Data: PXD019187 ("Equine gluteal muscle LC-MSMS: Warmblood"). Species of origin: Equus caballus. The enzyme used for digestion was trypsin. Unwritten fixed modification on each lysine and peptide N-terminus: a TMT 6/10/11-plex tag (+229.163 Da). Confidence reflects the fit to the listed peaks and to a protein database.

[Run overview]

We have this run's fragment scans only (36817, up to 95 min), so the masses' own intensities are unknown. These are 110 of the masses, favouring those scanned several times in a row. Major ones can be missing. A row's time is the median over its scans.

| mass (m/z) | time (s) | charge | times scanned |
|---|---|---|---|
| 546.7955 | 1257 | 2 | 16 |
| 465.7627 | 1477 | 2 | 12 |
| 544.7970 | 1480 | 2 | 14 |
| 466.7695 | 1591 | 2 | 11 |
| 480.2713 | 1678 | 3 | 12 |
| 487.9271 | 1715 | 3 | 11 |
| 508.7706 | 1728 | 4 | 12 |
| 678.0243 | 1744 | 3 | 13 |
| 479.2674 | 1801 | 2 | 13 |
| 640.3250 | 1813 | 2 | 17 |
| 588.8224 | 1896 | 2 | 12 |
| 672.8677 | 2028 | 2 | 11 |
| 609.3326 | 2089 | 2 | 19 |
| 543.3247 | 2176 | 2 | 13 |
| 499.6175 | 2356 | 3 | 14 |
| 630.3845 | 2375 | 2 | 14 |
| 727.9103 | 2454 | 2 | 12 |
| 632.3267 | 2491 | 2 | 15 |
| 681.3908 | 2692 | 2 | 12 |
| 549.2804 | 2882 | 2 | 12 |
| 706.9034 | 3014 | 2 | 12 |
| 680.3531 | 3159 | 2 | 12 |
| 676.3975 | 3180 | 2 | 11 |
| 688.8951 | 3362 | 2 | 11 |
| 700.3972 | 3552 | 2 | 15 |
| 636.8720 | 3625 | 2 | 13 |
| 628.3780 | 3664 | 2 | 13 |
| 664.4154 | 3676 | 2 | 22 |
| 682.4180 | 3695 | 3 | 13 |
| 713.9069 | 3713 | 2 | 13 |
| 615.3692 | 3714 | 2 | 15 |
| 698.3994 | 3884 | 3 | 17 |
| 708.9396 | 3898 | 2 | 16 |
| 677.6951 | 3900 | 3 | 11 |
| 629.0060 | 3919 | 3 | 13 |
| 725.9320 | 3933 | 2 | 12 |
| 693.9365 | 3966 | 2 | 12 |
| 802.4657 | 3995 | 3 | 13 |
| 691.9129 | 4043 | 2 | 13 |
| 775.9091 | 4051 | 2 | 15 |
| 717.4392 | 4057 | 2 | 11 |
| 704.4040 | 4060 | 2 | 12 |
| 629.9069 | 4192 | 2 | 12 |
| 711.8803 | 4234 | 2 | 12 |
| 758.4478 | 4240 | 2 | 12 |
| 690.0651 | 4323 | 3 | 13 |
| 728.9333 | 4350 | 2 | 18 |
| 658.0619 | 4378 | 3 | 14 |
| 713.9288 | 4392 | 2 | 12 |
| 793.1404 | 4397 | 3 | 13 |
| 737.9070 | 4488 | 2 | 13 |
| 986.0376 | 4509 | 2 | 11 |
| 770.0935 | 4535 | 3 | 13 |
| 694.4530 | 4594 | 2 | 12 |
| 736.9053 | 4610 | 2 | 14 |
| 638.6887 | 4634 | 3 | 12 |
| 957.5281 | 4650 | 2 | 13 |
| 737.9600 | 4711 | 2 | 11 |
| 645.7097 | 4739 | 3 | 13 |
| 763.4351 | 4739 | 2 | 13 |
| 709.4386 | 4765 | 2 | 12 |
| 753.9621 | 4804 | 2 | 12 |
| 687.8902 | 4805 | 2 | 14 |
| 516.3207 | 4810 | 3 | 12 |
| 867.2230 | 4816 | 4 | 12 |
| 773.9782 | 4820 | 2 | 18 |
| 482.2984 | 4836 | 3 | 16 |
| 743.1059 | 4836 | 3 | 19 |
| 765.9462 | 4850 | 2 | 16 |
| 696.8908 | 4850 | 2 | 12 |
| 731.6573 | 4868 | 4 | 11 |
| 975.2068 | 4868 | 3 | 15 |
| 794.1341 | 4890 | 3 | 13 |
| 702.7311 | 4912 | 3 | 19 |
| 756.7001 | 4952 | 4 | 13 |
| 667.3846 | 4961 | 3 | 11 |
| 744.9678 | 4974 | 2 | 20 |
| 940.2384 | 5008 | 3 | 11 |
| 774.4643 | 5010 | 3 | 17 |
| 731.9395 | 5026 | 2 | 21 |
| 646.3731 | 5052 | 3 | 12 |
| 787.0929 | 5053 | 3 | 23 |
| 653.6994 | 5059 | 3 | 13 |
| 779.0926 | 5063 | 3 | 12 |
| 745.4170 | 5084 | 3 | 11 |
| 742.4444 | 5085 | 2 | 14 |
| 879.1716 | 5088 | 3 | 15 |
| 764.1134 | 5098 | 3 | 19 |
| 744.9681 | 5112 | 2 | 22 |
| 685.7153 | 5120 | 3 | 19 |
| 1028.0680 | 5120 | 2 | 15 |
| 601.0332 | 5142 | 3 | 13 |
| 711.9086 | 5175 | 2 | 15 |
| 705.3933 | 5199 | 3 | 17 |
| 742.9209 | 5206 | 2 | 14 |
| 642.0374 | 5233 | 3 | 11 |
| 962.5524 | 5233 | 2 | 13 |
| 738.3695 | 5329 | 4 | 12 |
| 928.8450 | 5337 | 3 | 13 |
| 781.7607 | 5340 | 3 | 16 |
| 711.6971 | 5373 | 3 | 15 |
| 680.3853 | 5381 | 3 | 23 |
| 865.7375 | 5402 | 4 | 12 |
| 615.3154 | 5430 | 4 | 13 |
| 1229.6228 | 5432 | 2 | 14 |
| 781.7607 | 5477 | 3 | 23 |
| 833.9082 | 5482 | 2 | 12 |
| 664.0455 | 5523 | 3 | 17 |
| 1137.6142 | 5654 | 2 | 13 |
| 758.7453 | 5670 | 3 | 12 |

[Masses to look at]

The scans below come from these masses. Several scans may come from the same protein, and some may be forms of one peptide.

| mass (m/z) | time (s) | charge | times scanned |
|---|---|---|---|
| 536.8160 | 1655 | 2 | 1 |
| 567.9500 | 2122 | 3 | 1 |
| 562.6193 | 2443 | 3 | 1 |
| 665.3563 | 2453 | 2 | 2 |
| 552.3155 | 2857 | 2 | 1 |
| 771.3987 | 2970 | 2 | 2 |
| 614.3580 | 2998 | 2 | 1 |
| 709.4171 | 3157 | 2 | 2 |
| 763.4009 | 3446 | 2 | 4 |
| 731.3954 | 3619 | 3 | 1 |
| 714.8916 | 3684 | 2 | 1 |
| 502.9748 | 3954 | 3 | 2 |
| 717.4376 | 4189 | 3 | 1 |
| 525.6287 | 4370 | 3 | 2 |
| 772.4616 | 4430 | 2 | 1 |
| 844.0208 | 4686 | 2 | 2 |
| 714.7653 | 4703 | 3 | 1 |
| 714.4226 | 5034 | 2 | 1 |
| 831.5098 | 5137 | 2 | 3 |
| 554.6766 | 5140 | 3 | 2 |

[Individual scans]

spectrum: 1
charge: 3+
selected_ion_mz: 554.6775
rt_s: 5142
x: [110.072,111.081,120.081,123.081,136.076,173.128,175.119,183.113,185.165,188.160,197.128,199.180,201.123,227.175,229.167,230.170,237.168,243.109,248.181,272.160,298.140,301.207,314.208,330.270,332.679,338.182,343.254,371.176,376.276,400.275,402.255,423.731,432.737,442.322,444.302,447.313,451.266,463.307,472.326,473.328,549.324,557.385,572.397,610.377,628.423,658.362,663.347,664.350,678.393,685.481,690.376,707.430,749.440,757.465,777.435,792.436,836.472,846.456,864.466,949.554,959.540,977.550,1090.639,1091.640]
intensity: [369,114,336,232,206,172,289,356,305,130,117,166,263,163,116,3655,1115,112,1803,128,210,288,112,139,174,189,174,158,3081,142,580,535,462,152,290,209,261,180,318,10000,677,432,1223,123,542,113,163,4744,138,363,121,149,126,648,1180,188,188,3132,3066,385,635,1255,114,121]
What each peak is: y1 +K (376.276), y2 +P (473.328), y2^2 (237.168), y3 +V (572.397), y4 +I (685.481), b1 +A (301.207), b2 +T (402.255), b3 +F (549.324), b4 +D (664.350), b5 +I (777.435), b6 +S (864.466), b7 +L (977.550), b8 +I (1090.639), b6-18 (846.456), b7-18 (959.540), a5 (749.440), a6 (836.472), a7 (949.554), int(IS-28) (173.128), int(IS-18) (183.113), int(VP) (197.128), int(LI-28) (199.180), int(IS) (201.123), int(LI) (227.175), int(ISL) (314.208), immonium F (120.081), cleaved tag (230.170), b8 isotope (1091.640)
Suggested sequence: ATFDISLIVPK, 99%
From: Aminopeptidase (NPEPPS, A0A5F5PJE0)
Further peaks fit a co-eluting peptide: LTLAELNQVLYR (3+), giving y1 (175.119), y2 (338.182), b2 (444.302), y3 (451.266), b3 (557.385), b4 (628.423), y5 (678.393), b5 (757.465), y6 (792.436)

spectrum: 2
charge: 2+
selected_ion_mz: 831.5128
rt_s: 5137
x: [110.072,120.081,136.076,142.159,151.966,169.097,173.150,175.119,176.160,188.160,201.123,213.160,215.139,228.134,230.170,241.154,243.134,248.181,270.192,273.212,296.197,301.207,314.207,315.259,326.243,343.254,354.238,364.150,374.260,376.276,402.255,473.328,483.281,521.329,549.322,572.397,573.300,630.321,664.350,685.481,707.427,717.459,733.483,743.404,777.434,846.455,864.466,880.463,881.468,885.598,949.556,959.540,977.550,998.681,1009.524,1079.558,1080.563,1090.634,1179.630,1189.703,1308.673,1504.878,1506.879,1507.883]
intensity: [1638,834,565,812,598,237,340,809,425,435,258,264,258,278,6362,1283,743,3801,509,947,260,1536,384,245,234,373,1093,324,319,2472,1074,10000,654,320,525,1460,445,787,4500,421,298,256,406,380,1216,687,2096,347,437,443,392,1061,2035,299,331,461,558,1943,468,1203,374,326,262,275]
The same neutral mass as scan 1, at another charge and at about the same time. Recurring here: that scan's b5, b6, b7, b8, y1, y2, y3 and y4.
What each peak is: y1 +K (376.276), y2 +P (473.328), y3 +V (572.397), y4 +I (685.481), y6 +SL (885.598), y7 +I (998.681), b1 +A (301.207), b2 +T (402.255), b3 +F (549.322), b4 +D (664.350), b5 +I (777.434), b6 +S (864.466), b7 +L (977.550), b8 +I (1090.634), b9 +V (1189.703), b6-18 (846.455), b7-18 (959.540), a1 (273.212), a2 (374.260), a3 (521.329), a7 (949.556), int(IS) (201.123), int(IV) (213.160), int(ISL-18) (296.197), int(ISL) (314.207), int(LIV) (326.243), int(TFD) (364.150), immonium F (120.081), cleaved tag (230.170)
Suggested sequence: ATFDISLIVPK, 99%
From: Aminopeptidase (NPEPPS, A0A5F5PJE0)

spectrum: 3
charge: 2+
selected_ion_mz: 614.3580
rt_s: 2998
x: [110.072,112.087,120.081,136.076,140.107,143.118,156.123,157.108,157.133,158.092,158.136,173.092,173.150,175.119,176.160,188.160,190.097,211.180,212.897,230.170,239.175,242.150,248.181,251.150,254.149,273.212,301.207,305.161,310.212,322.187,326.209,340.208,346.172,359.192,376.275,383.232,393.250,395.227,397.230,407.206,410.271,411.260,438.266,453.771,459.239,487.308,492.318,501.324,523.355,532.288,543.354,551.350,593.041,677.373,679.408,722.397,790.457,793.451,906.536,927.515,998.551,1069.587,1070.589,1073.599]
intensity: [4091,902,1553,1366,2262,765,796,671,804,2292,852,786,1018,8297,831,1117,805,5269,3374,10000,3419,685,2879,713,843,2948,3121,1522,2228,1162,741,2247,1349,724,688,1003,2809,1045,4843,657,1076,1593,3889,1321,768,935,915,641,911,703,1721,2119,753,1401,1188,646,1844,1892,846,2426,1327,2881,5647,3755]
What each peak is: y1 +R (175.119), y2 +F (322.187), y5 +QNL (677.373), y6 +L (790.457), y7 +H (927.515), b1 +A (301.207), b2 +H (438.266), b3 +L (551.350), b4 +Q (679.408), b4^2 (340.208), b5 +N (793.451), b5^2 (397.230), b6 +L (906.536), b6^2 (453.771), y1-18 (157.108), y1-17 (158.092), y2-17 (305.161), y4-17 (532.288), a1 (273.212), a2 (410.271), a3 (523.355), int(LQ) (242.150), int(HL) (251.150), immonium H (110.072), immonium R-17 (112.087), immonium F (120.081), cleaved tag (230.170)
Suggested sequence: AHLQNLFR, 99%
From: Carnitine O-palmitoyltransferase 1, muscle isoform (CPT1B, F6S972)

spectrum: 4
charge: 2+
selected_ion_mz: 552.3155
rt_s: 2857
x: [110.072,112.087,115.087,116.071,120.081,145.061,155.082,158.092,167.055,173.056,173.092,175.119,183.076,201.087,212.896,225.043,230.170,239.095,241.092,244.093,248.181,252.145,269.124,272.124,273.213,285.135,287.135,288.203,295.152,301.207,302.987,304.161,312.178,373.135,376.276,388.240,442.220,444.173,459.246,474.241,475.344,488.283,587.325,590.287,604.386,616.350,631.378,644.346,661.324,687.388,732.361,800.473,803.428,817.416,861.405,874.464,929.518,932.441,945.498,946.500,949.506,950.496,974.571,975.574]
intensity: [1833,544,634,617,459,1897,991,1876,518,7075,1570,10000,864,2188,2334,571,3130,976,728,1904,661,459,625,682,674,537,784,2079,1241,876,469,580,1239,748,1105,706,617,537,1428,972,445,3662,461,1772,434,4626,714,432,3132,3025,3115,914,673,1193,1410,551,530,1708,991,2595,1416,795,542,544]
What each peak is: y1 +R (175.119), y2 +E (304.161), y4 +AI (488.283), y7 +SLD (803.428), b1 +A (301.207), b2 +S (388.240), b4 +LD (616.350), b5 +A (687.388), b6 +I (800.473), b7 +E (929.518), y1-17 (158.092), y2-17 (287.135), a1 (273.213), immonium R-17 (112.087), cleaved tag (230.170)
Suggested sequence: ASLDAIER, 99%
From: Carnitine O-palmitoyltransferase 1, muscle isoform (CPT1B, F6S972)

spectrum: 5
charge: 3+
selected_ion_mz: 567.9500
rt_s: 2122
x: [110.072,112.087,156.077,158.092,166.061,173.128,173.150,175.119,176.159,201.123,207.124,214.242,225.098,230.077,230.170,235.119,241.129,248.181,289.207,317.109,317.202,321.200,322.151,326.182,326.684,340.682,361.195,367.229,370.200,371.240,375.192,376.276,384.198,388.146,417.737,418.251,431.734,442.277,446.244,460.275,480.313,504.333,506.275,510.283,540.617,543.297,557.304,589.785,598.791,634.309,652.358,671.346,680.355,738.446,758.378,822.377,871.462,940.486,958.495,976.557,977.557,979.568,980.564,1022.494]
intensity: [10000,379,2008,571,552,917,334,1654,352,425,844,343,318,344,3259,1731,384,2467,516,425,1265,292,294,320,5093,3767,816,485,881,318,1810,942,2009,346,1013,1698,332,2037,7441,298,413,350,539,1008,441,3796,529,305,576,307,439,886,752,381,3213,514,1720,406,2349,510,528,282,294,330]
What each peak is: y1 +R (175.119), y2 +M(+15.99) (322.151), y4 +AL (506.275), y7 +SND (822.377), y9 +SL (1022.494), b1 +S (317.202), b2 +E (446.244), b3 +P (543.297), b4 +H (680.355), b4^2 (340.682), b5^2 +S (384.198), b9^2 (598.791), b10^2 +A (634.309), y1-17 (158.092), y3-64 (371.240), y4-64 (442.277), y5-64 (557.304), y6-64 (671.346), y7-64 (758.378), y8-64 (871.462), y9-64 (958.495), b5-18^2 (375.192), b6-18^2 (431.734), b9-18^2 (589.785), a1 (289.207), a2 (418.251), a4 (652.358), int(SL-28) (173.128), int(SL) (201.123), int(PH-28) (207.124), int(HS) (225.098), int(ND) (230.077), int(PH) (235.119), int(SND) (317.109), int(SNDA) (388.146), immonium H (110.072), immonium R-17 (112.087), cleaved tag (230.170)
Suggested sequence: SEPHSLSNDALM(+15.99)R, 99%
From: Diablo IAP-binding mitochondrial protein (DIABLO, F7D7B2)

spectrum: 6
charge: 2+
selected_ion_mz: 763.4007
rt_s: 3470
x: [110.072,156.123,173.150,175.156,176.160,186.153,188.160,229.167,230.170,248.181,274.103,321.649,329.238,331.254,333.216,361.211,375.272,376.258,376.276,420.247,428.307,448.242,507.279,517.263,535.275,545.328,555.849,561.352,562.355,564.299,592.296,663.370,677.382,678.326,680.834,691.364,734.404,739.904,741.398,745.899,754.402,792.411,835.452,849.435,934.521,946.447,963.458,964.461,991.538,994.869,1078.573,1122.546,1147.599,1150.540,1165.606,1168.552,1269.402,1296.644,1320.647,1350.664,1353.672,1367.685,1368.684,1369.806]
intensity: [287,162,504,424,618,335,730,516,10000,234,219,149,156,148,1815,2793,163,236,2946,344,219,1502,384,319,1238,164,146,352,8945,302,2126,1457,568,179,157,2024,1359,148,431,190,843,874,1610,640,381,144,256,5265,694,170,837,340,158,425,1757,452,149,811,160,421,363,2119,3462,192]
What each peak is: y1 +K (376.276), y2 +W (562.355), y3 +D (677.382), y4 +G (734.404), y5 +T (835.452), y6 +V (934.521), y7 +G (991.538), y8 +S (1078.573), y9 +S (1165.606), b1 +M (361.211), b2 +S (448.242), b3 +S (535.275), b4 +G (592.296), b5 +V (691.364), b6 +T (792.411), b7 +G (849.435), b8 +D (964.461), b9 +W (1150.540), y2-17 (545.328), y9-18 (1147.599), b3-18 (517.263), b8-18 (946.447), a1 (333.216), a2 (420.247), a3 (507.279), a4 (564.299), a5 (663.370), a9 (1122.546), p-18^2 (754.402), int(TGD) (274.103), cleaved tag (230.170)
Suggested sequence: MSSGVTGDWK, 99%
From: NADH-ubiquinone oxidoreductase 75 kDa subunit, mitochondrial (NDUFS1, A0A9L0R454)

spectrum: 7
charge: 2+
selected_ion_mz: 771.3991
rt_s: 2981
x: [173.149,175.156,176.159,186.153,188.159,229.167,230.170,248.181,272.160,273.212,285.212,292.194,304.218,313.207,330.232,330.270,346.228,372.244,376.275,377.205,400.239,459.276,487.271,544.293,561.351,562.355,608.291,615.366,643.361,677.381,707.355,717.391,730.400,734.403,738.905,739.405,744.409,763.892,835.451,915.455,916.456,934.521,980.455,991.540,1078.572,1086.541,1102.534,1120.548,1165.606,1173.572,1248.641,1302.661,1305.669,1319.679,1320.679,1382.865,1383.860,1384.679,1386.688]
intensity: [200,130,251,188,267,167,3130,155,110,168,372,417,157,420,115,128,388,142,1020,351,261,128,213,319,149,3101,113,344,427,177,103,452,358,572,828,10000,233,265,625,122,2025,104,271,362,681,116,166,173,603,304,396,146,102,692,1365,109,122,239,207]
Compared with scan 6, the neutral mass is about 16.00 Da heavier. Recurring here: scan 6's y2, y3, y4, y5, y6, y7, y8 and y9. Moved by the same mass: that scan's b1 to 377.205, b4 to 608.291, b5 to 707.355, b8 to 980.455.
What each peak is: y1 +K (376.275), y2 +W (562.355), y3 +D (677.381), y4 +G (734.403), y5 +T (835.451), y6 +V (934.521), y7 +G (991.540), y8 +S (1078.572), y9 +S (1165.606), b1 +M(+15.99) (377.205), b4 +SSG (608.291), b5 +V (707.355), b8 +TGD (980.455), y7-18^2 (487.271), b2-64 (400.239), b4-64 (544.293), b5-64 (643.361), b6-64 (744.409), b8-64 (916.456), b9-64 (1102.534), p-64^2 (739.405), cleaved tag (230.170)
Suggested sequence: M(+15.99)SSGVTGDWK, 99%
From: NADH-ubiquinone oxidoreductase 75 kDa subunit, mitochondrial (NDUFS1, A0A9L0R454)

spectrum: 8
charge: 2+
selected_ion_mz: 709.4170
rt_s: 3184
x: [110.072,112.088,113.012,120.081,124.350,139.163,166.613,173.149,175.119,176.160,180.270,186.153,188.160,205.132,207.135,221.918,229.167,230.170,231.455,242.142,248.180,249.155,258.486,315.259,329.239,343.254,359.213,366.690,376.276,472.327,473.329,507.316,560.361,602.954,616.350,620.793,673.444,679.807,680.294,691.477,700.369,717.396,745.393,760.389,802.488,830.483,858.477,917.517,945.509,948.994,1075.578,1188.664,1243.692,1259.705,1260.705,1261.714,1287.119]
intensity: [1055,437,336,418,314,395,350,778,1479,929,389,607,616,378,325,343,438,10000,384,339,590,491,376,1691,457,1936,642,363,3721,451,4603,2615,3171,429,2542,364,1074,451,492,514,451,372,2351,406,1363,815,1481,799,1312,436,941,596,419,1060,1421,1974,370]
What each peak is: y1 +K (376.276), y2 +P (473.329), y3 +S (560.361), y4 +I (673.444), y5 +E (802.488), y6 +D (917.517), y8 +GT (1075.578), b1 +L (343.254), b4 +GTD (616.350), b5 +E (745.393), b6 +I (858.477), b7 +S (945.509), a1 (315.259), a5 (717.396), a6 (830.483), cleaved tag (230.170)
Suggested sequence: LGTDEISPK, 99%
From: Unconventional myosin-Ic (MYO1C, A0A9L0RPC6)

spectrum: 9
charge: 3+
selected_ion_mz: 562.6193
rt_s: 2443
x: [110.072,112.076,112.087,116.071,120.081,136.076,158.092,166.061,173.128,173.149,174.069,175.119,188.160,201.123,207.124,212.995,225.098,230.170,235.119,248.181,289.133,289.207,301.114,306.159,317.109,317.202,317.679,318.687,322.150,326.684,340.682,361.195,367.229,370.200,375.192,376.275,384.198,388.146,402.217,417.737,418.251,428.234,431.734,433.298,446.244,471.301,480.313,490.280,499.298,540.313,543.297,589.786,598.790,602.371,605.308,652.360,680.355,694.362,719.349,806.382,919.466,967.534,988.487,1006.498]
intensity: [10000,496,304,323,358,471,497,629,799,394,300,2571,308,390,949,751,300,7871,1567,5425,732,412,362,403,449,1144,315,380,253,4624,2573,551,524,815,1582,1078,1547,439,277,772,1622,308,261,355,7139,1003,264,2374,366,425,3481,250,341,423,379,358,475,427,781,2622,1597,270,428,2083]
Relative to scan 5, this peptide measures about 15.99 Da lighter. Shared peaks include scan 5's b1, b2, b3, b4, b4^2, b5^2, b9^2 and y1. Moved by the same mass: scan 5's y2 to 306.159, y4 to 490.280, y7 to 806.382, y9 to 1006.498.
What each peak is: y1 +R (175.119), y2 +M (306.159), y4 +AL (490.280), y5 +D (605.308), y6 +N (719.349), y7 +S (806.382), y8 +L (919.466), y9 +S (1006.498), b1 +S (317.202), b2 +E (446.244), b3 +P (543.297), b4 +H (680.355), b4^2 (340.682), b5^2 +S (384.198), b9^2 (598.790), y1-17 (158.092), y2-17 (289.133), y3-17 (402.217), y9-18 (988.487), b2-18 (428.234), b5-18^2 (375.192), b6-18^2 (431.734), b9-18^2 (589.786), a1 (289.207), a2 (418.251), a4 (652.360), int(SL-28) (173.128), int(SL) (201.123), int(PH-28) (207.124), int(HS) (225.098), int(PH) (235.119), int(NDA) (301.114), int(SND) (317.109), int(PHS) (322.150), int(SNDA) (388.146), immonium H (110.072), immonium R-17 (112.087), cleaved tag (230.170)
Suggested sequence: SEPHSLSNDALMR, 99%
From: Diablo IAP-binding mitochondrial protein (DIABLO, F7D7B2)

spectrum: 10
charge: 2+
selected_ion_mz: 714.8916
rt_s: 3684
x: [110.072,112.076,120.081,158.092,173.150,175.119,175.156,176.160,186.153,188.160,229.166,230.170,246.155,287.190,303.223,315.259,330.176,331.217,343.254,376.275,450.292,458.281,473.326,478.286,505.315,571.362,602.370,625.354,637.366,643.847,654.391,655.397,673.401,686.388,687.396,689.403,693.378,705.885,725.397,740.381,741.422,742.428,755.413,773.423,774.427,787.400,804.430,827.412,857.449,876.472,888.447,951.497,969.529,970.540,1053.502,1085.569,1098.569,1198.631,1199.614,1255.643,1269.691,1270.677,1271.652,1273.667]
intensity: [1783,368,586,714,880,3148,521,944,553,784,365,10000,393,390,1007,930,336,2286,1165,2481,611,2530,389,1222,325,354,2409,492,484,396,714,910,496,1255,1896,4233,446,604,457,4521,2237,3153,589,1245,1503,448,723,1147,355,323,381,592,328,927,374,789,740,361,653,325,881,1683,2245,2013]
What each peak is: y1 +K (376.275), y2 +E (505.315), y3 +P (602.370), y4 +S (689.403), y5 +D (804.430), y6 +F (951.497), y7 +F (1098.569), b1 +T (331.217), b2 +F (478.286), b3 +F (625.354), b4 +D (740.381), b5 +S (827.412), b7 +PE (1053.502), y5-17 (787.400), a1 (303.223), a2 (450.292), p-18^2 (705.885), immonium F (120.081), cleaved tag (230.170)
Suggested sequence: TFFDSPEK, 99%
From: NADH dehydrogenase [ubiquinone] 1 beta subcomplex subunit 5, mitochondrial (NDUFB5, F7CB31)
Further peaks fit a co-eluting peptide: LDIDSPPITAR (2+), giving y1 (175.119), y2 (246.155), b2 (458.281), b3 (571.362), y6 (654.391), b4 (686.388), y7 (741.422), b5 (773.423), y9 (969.529)

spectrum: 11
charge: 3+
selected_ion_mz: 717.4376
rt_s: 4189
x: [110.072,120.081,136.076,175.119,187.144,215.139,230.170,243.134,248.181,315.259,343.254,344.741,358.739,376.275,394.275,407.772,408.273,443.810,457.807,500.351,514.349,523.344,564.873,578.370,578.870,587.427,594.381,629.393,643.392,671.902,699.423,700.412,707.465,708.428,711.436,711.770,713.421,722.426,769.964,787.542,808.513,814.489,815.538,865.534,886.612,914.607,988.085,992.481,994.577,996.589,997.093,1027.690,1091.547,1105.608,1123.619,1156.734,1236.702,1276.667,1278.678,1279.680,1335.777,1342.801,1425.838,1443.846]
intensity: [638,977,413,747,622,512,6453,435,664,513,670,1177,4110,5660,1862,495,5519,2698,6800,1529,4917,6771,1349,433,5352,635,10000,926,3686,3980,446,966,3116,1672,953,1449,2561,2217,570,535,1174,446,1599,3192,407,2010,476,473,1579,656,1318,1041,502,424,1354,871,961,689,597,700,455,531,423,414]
What each peak is: y1 +K (376.275), y2 +F (523.344), y3 +A (594.381), y4 +I (707.465), y5 +T (808.513), y6 +G (865.534), y7 +E (994.577), y8 +E (1123.619), y9 +L (1236.702), y10 +V (1335.777), b1 +K (587.427), b2^2 +E (358.739), b3 +V (815.538), b3^2 (408.273), b4 +V (914.607), b4^2 (457.807), b5 +L (1027.690), b5^2 (514.349), b6 +E (1156.734), b6^2 (578.870), b7^2 +E (643.392), b8 +G (1342.801), b8^2 (671.902), b9 +T (1443.846), b9^2 (722.426), b11^2 +IA (814.489), y8-18 (1105.608), b9-18 (1425.838), b9-18^2 (713.421), b10-18^2 (769.964), a3 (787.542), a4 (886.612), p-18^3 (711.436), p-17^3 (711.770), int(TI-28) (187.144), int(TI) (215.139), int(LE) (243.134), immonium F (120.081), cleaved tag (230.170)
Suggested sequence: KEVVLEEGTIAFK, 99%
From: Platelet glycoprotein 4 (CD36, F6U904)

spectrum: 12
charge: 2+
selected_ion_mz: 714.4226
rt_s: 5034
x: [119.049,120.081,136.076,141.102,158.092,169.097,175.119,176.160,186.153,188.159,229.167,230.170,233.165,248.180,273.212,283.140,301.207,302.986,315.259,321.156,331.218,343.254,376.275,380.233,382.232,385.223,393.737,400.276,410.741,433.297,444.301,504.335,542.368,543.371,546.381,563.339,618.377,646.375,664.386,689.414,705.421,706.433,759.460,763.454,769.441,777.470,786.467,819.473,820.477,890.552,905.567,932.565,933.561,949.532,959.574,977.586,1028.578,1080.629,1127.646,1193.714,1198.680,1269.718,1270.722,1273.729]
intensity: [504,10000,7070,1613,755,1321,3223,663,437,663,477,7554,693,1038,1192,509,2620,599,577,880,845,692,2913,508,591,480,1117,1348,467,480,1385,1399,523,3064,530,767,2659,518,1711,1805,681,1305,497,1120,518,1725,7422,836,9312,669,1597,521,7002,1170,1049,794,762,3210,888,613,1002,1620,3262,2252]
What each peak is: y1 +R (175.119), y8 (1028.578), y9 +V (1127.646), b1 +A (301.207), b2 +V (400.276), b3 +Y (563.339), b4 +T (664.386), b5 +L (777.470), b6 +I (890.552), b7 +S (977.586), y1-17 (158.092), y2-17 (321.156), b4-18 (646.375), b5-18 (759.460), b7-18 (959.574), a1 (273.212), p-18^2 (705.421), immonium Y (136.076), cleaved tag (230.170)
Suggested sequence: AVYTLISLYR, 99%
From: Diablo IAP-binding mitochondrial protein (DIABLO, F7D7B2)

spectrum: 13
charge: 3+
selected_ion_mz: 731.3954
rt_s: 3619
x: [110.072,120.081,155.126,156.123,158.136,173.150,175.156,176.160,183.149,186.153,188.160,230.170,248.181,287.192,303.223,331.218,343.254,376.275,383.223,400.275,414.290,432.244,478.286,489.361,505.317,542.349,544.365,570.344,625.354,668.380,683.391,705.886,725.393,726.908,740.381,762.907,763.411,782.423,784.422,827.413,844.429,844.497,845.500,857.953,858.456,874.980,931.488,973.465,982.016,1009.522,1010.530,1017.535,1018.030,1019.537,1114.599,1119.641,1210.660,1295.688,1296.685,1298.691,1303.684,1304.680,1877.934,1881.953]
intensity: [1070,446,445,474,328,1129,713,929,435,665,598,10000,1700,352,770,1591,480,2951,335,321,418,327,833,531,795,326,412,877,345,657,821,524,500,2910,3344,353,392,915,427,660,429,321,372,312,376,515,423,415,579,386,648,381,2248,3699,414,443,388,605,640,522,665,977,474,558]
Compared with scan 10, the neutral mass is about 763.40 Da heavier. The peaks in common include that scan's b1, b2, b3, b4, b5, y1 and y2.
What each peak is: y1 +K (376.275), y2 +E (505.317), y3 +Y (668.380), y4 +N (782.423), y5^2 +K (570.344), y7^2 +PE (683.391), y8^2 +S (726.908), y9^2 +D (784.422), y10^2 +F (857.953), y11^2 +F (931.488), b1 +T (331.218), b2 +F (478.286), b3 +F (625.354), b4 +D (740.381), b5 +S (827.413), b8^2 +PEK (705.886), b9^2 +N (762.907), a1 (303.223), p-18^3 (725.393), immonium F (120.081), cleaved tag (230.170), b9^2 isotope (763.411), y10^2 isotope (858.456)
Suggested sequence: TFFDSPEKNYEK, 99%
From: NADH dehydrogenase [ubiquinone] 1 beta subcomplex subunit 5, mitochondrial (NDUFB5, F7CB31)

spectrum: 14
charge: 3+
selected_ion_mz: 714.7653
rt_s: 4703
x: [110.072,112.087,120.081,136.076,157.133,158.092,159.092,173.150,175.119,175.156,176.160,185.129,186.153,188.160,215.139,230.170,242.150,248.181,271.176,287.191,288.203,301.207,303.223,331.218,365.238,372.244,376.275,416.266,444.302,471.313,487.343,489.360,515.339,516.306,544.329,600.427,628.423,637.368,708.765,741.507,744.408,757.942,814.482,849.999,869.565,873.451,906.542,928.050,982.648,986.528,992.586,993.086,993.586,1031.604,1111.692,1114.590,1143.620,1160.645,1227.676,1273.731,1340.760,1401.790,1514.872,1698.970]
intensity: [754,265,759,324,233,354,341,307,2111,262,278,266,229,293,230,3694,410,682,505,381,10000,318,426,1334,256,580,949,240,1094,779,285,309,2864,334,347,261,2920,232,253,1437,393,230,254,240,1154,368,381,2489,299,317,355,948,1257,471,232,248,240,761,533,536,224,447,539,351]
What each peak is: y1 +R (175.119), y2 +L (288.203), y5^2 +KAD (416.266), y7 +AE (1031.604), y7^2 (516.306), y8 +E (1160.645), y9 +I (1273.731), y9^2 (637.368), y10 +Q (1401.790), y11 +L (1514.872), y11^2 (757.942), y12^2 +I (814.482), y13^2 +A (849.999), y14^2 +L (906.542), b1 +T (331.218), b2 +L (444.302), b3 +A (515.339), b4 +I (628.423), b5 +L (741.507), b6 +Q (869.565), b7 +I (982.648), b8 +E (1111.692), b13^2 (928.050), y1-17 (158.092), y2-17 (271.176), y8-17 (1143.620), a1 (303.223), a3 (487.343), a4 (600.427), p-18^3 (708.765), int(LA-28) (157.133), int(LA) (185.129), int(LQ) (242.150), int(KAD) (544.329), immonium R-17 (112.087), cleaved tag (230.170)
Suggested sequence: TLAILQIEAEKADLR, 99%
From: NADH dehydrogenase [ubiquinone] 1 beta subcomplex subunit 5, mitochondrial (NDUFB5, F7CB31)

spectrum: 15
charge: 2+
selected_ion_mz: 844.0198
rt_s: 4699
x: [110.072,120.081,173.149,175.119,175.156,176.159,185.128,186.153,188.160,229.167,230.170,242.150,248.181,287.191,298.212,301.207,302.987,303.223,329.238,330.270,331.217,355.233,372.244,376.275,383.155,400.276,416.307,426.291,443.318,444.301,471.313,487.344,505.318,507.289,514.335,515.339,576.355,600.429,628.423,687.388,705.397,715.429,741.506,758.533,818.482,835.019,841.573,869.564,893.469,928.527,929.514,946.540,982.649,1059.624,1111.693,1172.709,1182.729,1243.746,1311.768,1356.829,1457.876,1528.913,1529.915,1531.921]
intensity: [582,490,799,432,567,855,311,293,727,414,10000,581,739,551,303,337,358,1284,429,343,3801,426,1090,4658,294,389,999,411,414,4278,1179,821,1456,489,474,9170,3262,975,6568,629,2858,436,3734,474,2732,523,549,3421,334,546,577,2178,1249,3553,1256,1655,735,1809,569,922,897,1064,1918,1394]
Compared with scan 14, this peptide measures about 455.25 Da lighter. The peaks in common include that scan's b1, b2, b3, b4, b5, b6, b7 and b8. Shifted by that mass: that scan's y7 to 576.355 (y3 here), y8 to 705.397 (y4 here), y9 to 818.482 (y5 here), y10 to 946.540 (y6 here), y11 to 1059.624 (y7 here).
What each peak is: y1 +K (376.275), y2 +E (505.318), y3 +A (576.355), y4 +E (705.397), y5 +I (818.482), y6 +Q (946.540), y7 +L (1059.624), y8 +I (1172.709), y9 +A (1243.746), y10 +L (1356.829), b1 +T (331.217), b2 +L (444.301), b3 +A (515.339), b4 +I (628.423), b5 +L (741.506), b6 +Q (869.564), b7 +I (982.649), b8 +E (1111.693), b9 +A (1182.729), b10 +E (1311.768), y4-18 (687.388), y6-18 (928.527), y6-17 (929.514), b2-18 (426.291), a1 (303.223), a2 (416.307), a3 (487.344), a4 (600.429), a6 (841.573), p-18^2 (835.019), int(LA) (185.128), int(LQ) (242.150), int(LAI) (298.212), int(ILQ) (355.233), cleaved tag (230.170)
Suggested sequence: TLAILQIEAEK, 99%
From: NADH dehydrogenase [ubiquinone] 1 beta subcomplex subunit 5, mitochondrial (NDUFB5, F7CB31)

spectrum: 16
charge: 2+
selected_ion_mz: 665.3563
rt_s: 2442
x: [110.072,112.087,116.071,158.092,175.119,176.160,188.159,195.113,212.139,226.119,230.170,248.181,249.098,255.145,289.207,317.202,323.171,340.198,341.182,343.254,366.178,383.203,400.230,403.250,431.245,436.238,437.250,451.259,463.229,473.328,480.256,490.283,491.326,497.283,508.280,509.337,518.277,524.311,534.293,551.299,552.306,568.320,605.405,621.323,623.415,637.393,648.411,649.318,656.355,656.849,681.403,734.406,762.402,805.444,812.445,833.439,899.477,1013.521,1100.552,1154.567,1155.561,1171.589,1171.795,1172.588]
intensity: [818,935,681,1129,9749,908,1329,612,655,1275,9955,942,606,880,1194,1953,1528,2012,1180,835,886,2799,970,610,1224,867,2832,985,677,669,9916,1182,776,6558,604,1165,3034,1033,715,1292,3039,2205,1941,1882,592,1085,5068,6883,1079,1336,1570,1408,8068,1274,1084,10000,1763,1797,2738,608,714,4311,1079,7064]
What each peak is: y1 +R (175.119), y3 +PQ (400.230), y4 +P (497.283), y5 +A (568.320), y6 +L (681.403), y7 +M (812.445), y8 +S (899.477), y9 +N (1013.521), b1 +S (317.202), b2 +N (431.245), b3 +S (518.277), b4 +M (649.318), b5 +L (762.402), b6 +A (833.439), y1-17 (158.092), y3-17 (383.203), y4-17 (480.256), y5-17 (551.299), a1 (289.207), a2 (403.250), a3 (490.283), a4 (621.323), a5 (734.406), a6 (805.444), p-18^2 (656.355), p-17^2 (656.849), int(PP) (195.113), int(PQ) (226.119), int(PPQ) (323.171), immonium R-17 (112.087), cleaved tag (230.170)
Suggested sequence: SNSMLAPPQR, 99%
From: Carnitine O-palmitoyltransferase 1, muscle isoform (CPT1B, F6S972)

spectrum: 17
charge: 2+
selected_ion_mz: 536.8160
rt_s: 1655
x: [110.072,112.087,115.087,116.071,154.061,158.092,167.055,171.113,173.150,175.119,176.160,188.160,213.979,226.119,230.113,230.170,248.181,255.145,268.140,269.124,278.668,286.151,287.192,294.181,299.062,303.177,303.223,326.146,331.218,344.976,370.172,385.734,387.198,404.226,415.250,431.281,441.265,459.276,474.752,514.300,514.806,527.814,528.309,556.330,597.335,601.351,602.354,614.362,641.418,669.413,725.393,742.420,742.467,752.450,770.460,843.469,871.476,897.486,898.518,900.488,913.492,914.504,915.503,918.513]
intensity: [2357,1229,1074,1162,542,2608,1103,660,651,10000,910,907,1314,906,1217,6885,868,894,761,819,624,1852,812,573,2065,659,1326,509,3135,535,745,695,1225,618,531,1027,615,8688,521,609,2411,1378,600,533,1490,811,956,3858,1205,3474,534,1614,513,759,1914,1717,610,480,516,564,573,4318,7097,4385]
What each peak is: y1 +R (175.119), y2 +Q (303.177), y3 +T (404.226), y5 +PL (614.362), y6 +Q (742.420), b1 +T (331.218), b2 +Q (459.276), b3 +P (556.330), b4 +L (669.413), b5 +T (770.460), b6 +Q (898.518), y1-17 (158.092), y2-17 (286.151), y3-17 (387.198), y5-17 (597.335), y6-17 (725.393), b2-18 (441.265), b5-18 (752.450), a1 (303.223), a2 (431.281), a4 (641.418), a5 (742.467), p-18^2 (527.814), p-17^2 (528.309), int(QP) (226.119), int(TQ) (230.113), immonium R-17 (112.087), cleaved tag (230.170)
Suggested sequence: TQPLTQR, 99%
From: Tetratricopeptide repeat protein 38 (TTC38, A0A9L0TIW2)

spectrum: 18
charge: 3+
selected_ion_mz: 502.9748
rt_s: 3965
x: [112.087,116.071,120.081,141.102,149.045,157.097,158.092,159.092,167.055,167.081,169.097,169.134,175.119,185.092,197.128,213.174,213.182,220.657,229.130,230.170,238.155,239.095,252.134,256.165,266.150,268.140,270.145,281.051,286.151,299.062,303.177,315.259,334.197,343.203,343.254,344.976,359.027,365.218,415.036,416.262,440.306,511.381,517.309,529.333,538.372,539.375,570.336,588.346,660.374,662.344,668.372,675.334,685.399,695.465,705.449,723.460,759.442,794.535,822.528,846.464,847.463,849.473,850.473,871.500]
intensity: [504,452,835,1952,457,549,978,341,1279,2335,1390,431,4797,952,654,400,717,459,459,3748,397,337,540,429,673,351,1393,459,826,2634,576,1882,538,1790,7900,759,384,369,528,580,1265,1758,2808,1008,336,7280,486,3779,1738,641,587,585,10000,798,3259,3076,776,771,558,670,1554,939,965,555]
What each peak is: y1 +R (175.119), y2 +Q (303.177), y3 +I (416.262), y4 +T (517.309), y5 +A (588.346), y6 +P (685.399), y6^2 (343.203), y8 +SV (871.500), b1 +L (343.254), b2 +P (440.306), b3 +V (539.375), b5 +PS (723.460), b6 +V (822.528), y1-17 (158.092), y2-17 (286.151), y5-18 (570.336), y6-17 (668.372), y6-18^2 (334.197), b5-18 (705.449), a1 (315.259), a3 (511.381), a5 (695.465), a6 (794.535), int(PA-28) (141.102), int(PS-28) (157.097), int(PS-18) (167.081), int(PA) (169.097), int(PV-28) (169.134), int(PS) (185.092), int(PV) (197.128), int(PAT-18) (252.134), int(PAT) (270.145), immonium R-17 (112.087), cleaved tag (230.170)
Suggested sequence: LPVPSVPATIQR, 99%
From: Carnitine O-palmitoyltransferase 1, muscle isoform (CPT1B, F6S972)

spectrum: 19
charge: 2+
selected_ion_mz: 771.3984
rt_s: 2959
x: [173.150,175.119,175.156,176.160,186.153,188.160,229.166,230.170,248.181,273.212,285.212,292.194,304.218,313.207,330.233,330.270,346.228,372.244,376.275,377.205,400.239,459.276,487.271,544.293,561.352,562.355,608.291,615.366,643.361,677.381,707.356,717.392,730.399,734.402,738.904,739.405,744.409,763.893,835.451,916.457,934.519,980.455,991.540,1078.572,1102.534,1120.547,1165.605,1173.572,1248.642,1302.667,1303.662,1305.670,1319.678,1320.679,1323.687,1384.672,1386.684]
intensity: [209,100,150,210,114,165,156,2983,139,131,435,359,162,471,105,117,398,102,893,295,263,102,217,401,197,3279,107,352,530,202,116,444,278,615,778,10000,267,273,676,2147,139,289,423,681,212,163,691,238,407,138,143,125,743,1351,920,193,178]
Same precursor as scan 7 and at about the same time. Recurring here: scan 7's y2, y3, y4, y5, y6, y7, y8 and y9.
What each peak is: y1 +K (376.275), y2 +W (562.355), y3 +D (677.381), y4 +G (734.402), y5 +T (835.451), y6 +V (934.519), y7 +G (991.540), y8 +S (1078.572), y9 +S (1165.605), b1 +M(+15.99) (377.205), b4 +SSG (608.291), b5 +V (707.356), b8 +TGD (980.455), y7-18^2 (487.271), b2-64 (400.239), b4-64 (544.293), b5-64 (643.361), b6-64 (744.409), b8-64 (916.457), b9-64 (1102.534), p-64^2 (739.405), cleaved tag (230.170)
Suggested sequence: M(+15.99)SSGVTGDWK, 99%
From: NADH-ubiquinone oxidoreductase 75 kDa subunit, mitochondrial (NDUFS1, A0A9L0R454)

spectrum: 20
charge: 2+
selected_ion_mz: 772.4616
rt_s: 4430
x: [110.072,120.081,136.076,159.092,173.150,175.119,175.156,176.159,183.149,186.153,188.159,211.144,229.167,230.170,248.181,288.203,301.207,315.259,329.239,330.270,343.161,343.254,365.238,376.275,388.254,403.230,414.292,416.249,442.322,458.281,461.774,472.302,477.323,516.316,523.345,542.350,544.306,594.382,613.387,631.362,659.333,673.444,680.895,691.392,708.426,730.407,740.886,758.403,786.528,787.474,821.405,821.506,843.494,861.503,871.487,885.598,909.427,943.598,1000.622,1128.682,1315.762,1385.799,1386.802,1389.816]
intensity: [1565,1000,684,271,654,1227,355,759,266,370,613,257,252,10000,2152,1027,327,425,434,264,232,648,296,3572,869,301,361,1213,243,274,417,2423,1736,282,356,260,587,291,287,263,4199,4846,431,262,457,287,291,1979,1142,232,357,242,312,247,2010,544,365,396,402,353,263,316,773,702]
What each peak is: y1 +K (376.275), y2 +T (477.323), y4 +PV (673.444), y5 +L (786.528), y6 +V (885.598), y7 +D (1000.622), y8 +Q (1128.682), b1 +W (416.249), b2 +Q (544.306), b3 +D (659.333), b4 +V (758.403), b5 +L (871.487), a1 (388.254), a2 (516.316), a4 (730.407), a5 (843.494), int(LP-28) (183.149), int(LP) (211.144), int(QDV) (343.161), immonium W (159.092), cleaved tag (230.170)
Suggested sequence: WQDVLPVTK, 99%
From: Tetratricopeptide repeat protein 38 (TTC38, A0A9L0TIW2)

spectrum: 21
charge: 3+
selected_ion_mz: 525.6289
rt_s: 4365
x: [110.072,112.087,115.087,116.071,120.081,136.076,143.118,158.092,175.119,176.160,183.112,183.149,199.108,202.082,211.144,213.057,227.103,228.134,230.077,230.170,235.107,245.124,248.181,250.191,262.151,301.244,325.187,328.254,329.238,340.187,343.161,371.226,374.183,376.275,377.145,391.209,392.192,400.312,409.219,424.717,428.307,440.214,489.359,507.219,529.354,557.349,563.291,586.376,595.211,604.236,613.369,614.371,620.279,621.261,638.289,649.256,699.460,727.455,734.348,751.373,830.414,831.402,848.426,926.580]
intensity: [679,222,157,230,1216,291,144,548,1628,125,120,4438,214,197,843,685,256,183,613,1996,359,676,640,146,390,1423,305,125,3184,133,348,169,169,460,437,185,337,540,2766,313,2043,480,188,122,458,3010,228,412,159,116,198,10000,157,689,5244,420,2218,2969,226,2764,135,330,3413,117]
What each peak is: y1 +R (175.119), y2 +S (262.151), y3 +F (409.219), y5 +ND (638.289), y6 +I (751.373), y7 +P (848.426), y7^2 (424.717), y9^3 +GL (340.187), b1 +V (329.238), b2 +V (428.307), b3 +E (557.349), b4 +G (614.371), b5 +L (727.455), y1-17 (158.092), y2-17 (245.124), y3-18 (391.209), y3-17 (392.192), y4-17 (507.219), y5-18 (620.279), y5-17 (621.261), y6-17 (734.348), y7-18 (830.414), y7-17 (831.402), a1 (301.244), a2 (400.312), a3 (529.354), a4 (586.376), a5 (699.460), int(LP-28) (183.149), int(ND-28) (202.082), int(LP) (211.144), int(IN) (228.134), int(ND) (230.077), int(FS) (235.107), int(PIN) (325.187), int(IND) (343.161), int(NDF) (377.145), int(PIND) (440.214), immonium R-17 (112.087), immonium F (120.081), cleaved tag (230.170)
Suggested sequence: VVEGLPINDFSR, 99%
From: Malate dehydrogenase (MDH1, A0A9L0S5Z4)

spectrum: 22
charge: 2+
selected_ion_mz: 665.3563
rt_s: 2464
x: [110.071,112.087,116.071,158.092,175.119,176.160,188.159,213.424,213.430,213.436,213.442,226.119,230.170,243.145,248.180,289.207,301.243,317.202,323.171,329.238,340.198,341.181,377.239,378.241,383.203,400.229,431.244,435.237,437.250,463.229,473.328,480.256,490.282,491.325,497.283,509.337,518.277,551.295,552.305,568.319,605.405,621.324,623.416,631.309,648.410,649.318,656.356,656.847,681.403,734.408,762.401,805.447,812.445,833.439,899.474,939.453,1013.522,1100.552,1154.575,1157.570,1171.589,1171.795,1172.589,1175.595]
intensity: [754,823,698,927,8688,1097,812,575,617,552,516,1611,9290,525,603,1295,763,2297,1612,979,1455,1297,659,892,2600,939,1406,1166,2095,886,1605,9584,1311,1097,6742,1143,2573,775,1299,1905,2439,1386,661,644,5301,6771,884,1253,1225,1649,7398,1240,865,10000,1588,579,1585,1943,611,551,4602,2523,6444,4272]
The same precursor as scan 16 and at about the same time. Shared peaks include scan 16's y1, y3, y4, y5, y6, y7, y8 and y9.
What each peak is: y1 +R (175.119), y3 +PQ (400.229), y4 +P (497.283), y5 +A (568.319), y6 +L (681.403), y7 +M (812.445), y8 +S (899.474), y9 +N (1013.522), b1 +S (317.202), b2 +N (431.244), b3 +S (518.277), b4 +M (649.318), b5 +L (762.401), b6 +A (833.439), y1-17 (158.092), y3-17 (383.203), y4-17 (480.256), y5-17 (551.295), b4-18 (631.309), a1 (289.207), a3 (490.282), a4 (621.324), a5 (734.408), a6 (805.447), p-18^2 (656.356), p-17^2 (656.847), int(PQ) (226.119), int(PPQ) (323.171), immonium R-17 (112.087), cleaved tag (230.170)
Suggested sequence: SNSMLAPPQR, 99%
From: Carnitine O-palmitoyltransferase 1, muscle isoform (CPT1B, F6S972)

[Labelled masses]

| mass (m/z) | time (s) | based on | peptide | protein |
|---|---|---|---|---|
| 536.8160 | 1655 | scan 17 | TQPLTQR | TTC38 |
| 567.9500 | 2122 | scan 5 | SEPHSLSNDALM(+15.99)R | DIABLO |
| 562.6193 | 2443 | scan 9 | SEPHSLSNDALMR | DIABLO |
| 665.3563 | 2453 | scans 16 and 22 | SNSMLAPPQR | CPT1B |
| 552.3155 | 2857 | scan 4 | ASLDAIER | CPT1B |
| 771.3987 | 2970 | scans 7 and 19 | M(+15.99)SSGVTGDWK | NDUFS1 |
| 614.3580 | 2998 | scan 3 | AHLQNLFR | CPT1B |
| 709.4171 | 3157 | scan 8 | LGTDEISPK | MYO1C |
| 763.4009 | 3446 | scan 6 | MSSGVTGDWK | NDUFS1 |
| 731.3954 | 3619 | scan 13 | TFFDSPEKNYEK | NDUFB5 |
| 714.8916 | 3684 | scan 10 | TFFDSPEK | NDUFB5 |
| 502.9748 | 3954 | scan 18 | LPVPSVPATIQR | CPT1B |
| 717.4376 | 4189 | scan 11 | KEVVLEEGTIAFK | CD36 |
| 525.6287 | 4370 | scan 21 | VVEGLPINDFSR | MDH1 |
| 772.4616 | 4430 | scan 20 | WQDVLPVTK | TTC38 |
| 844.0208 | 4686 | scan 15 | TLAILQIEAEK | NDUFB5 |
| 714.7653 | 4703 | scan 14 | TLAILQIEAEKADLR | NDUFB5 |
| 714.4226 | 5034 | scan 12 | AVYTLISLYR | DIABLO |
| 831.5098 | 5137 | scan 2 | ATFDISLIVPK | NPEPPS |
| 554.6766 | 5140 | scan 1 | ATFDISLIVPK | NPEPPS |

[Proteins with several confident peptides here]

- Scans 3, 4, 16, 18 and 22: 4 peptides of Carnitine O-palmitoyltransferase 1, muscle isoform (CPT1B, F6S972). These scans cover residues 297-308, 528-535, 629-638 and 748-755 of its 893 residues.
- Scans 5, 9 and 12: 2 peptides of Diablo IAP-binding mitochondrial protein (DIABLO, F7D7B2). These scans cover residues 94-106 and 137-146 of its 270 residues.
- Scans 10, 13, 14 and 15: 4 peptides of NADH dehydrogenase [ubiquinone] 1 beta subcomplex subunit 5, mitochondrial (NDUFB5, F7CB31). These scans cover residues 179-205 of its 244 residues.
- Scans 17 and 20: 2 peptides of Tetratricopeptide repeat protein 38 (TTC38, A0A9L0TIW2). These scans cover residues 102-108 and 313-321 of its 491 residues.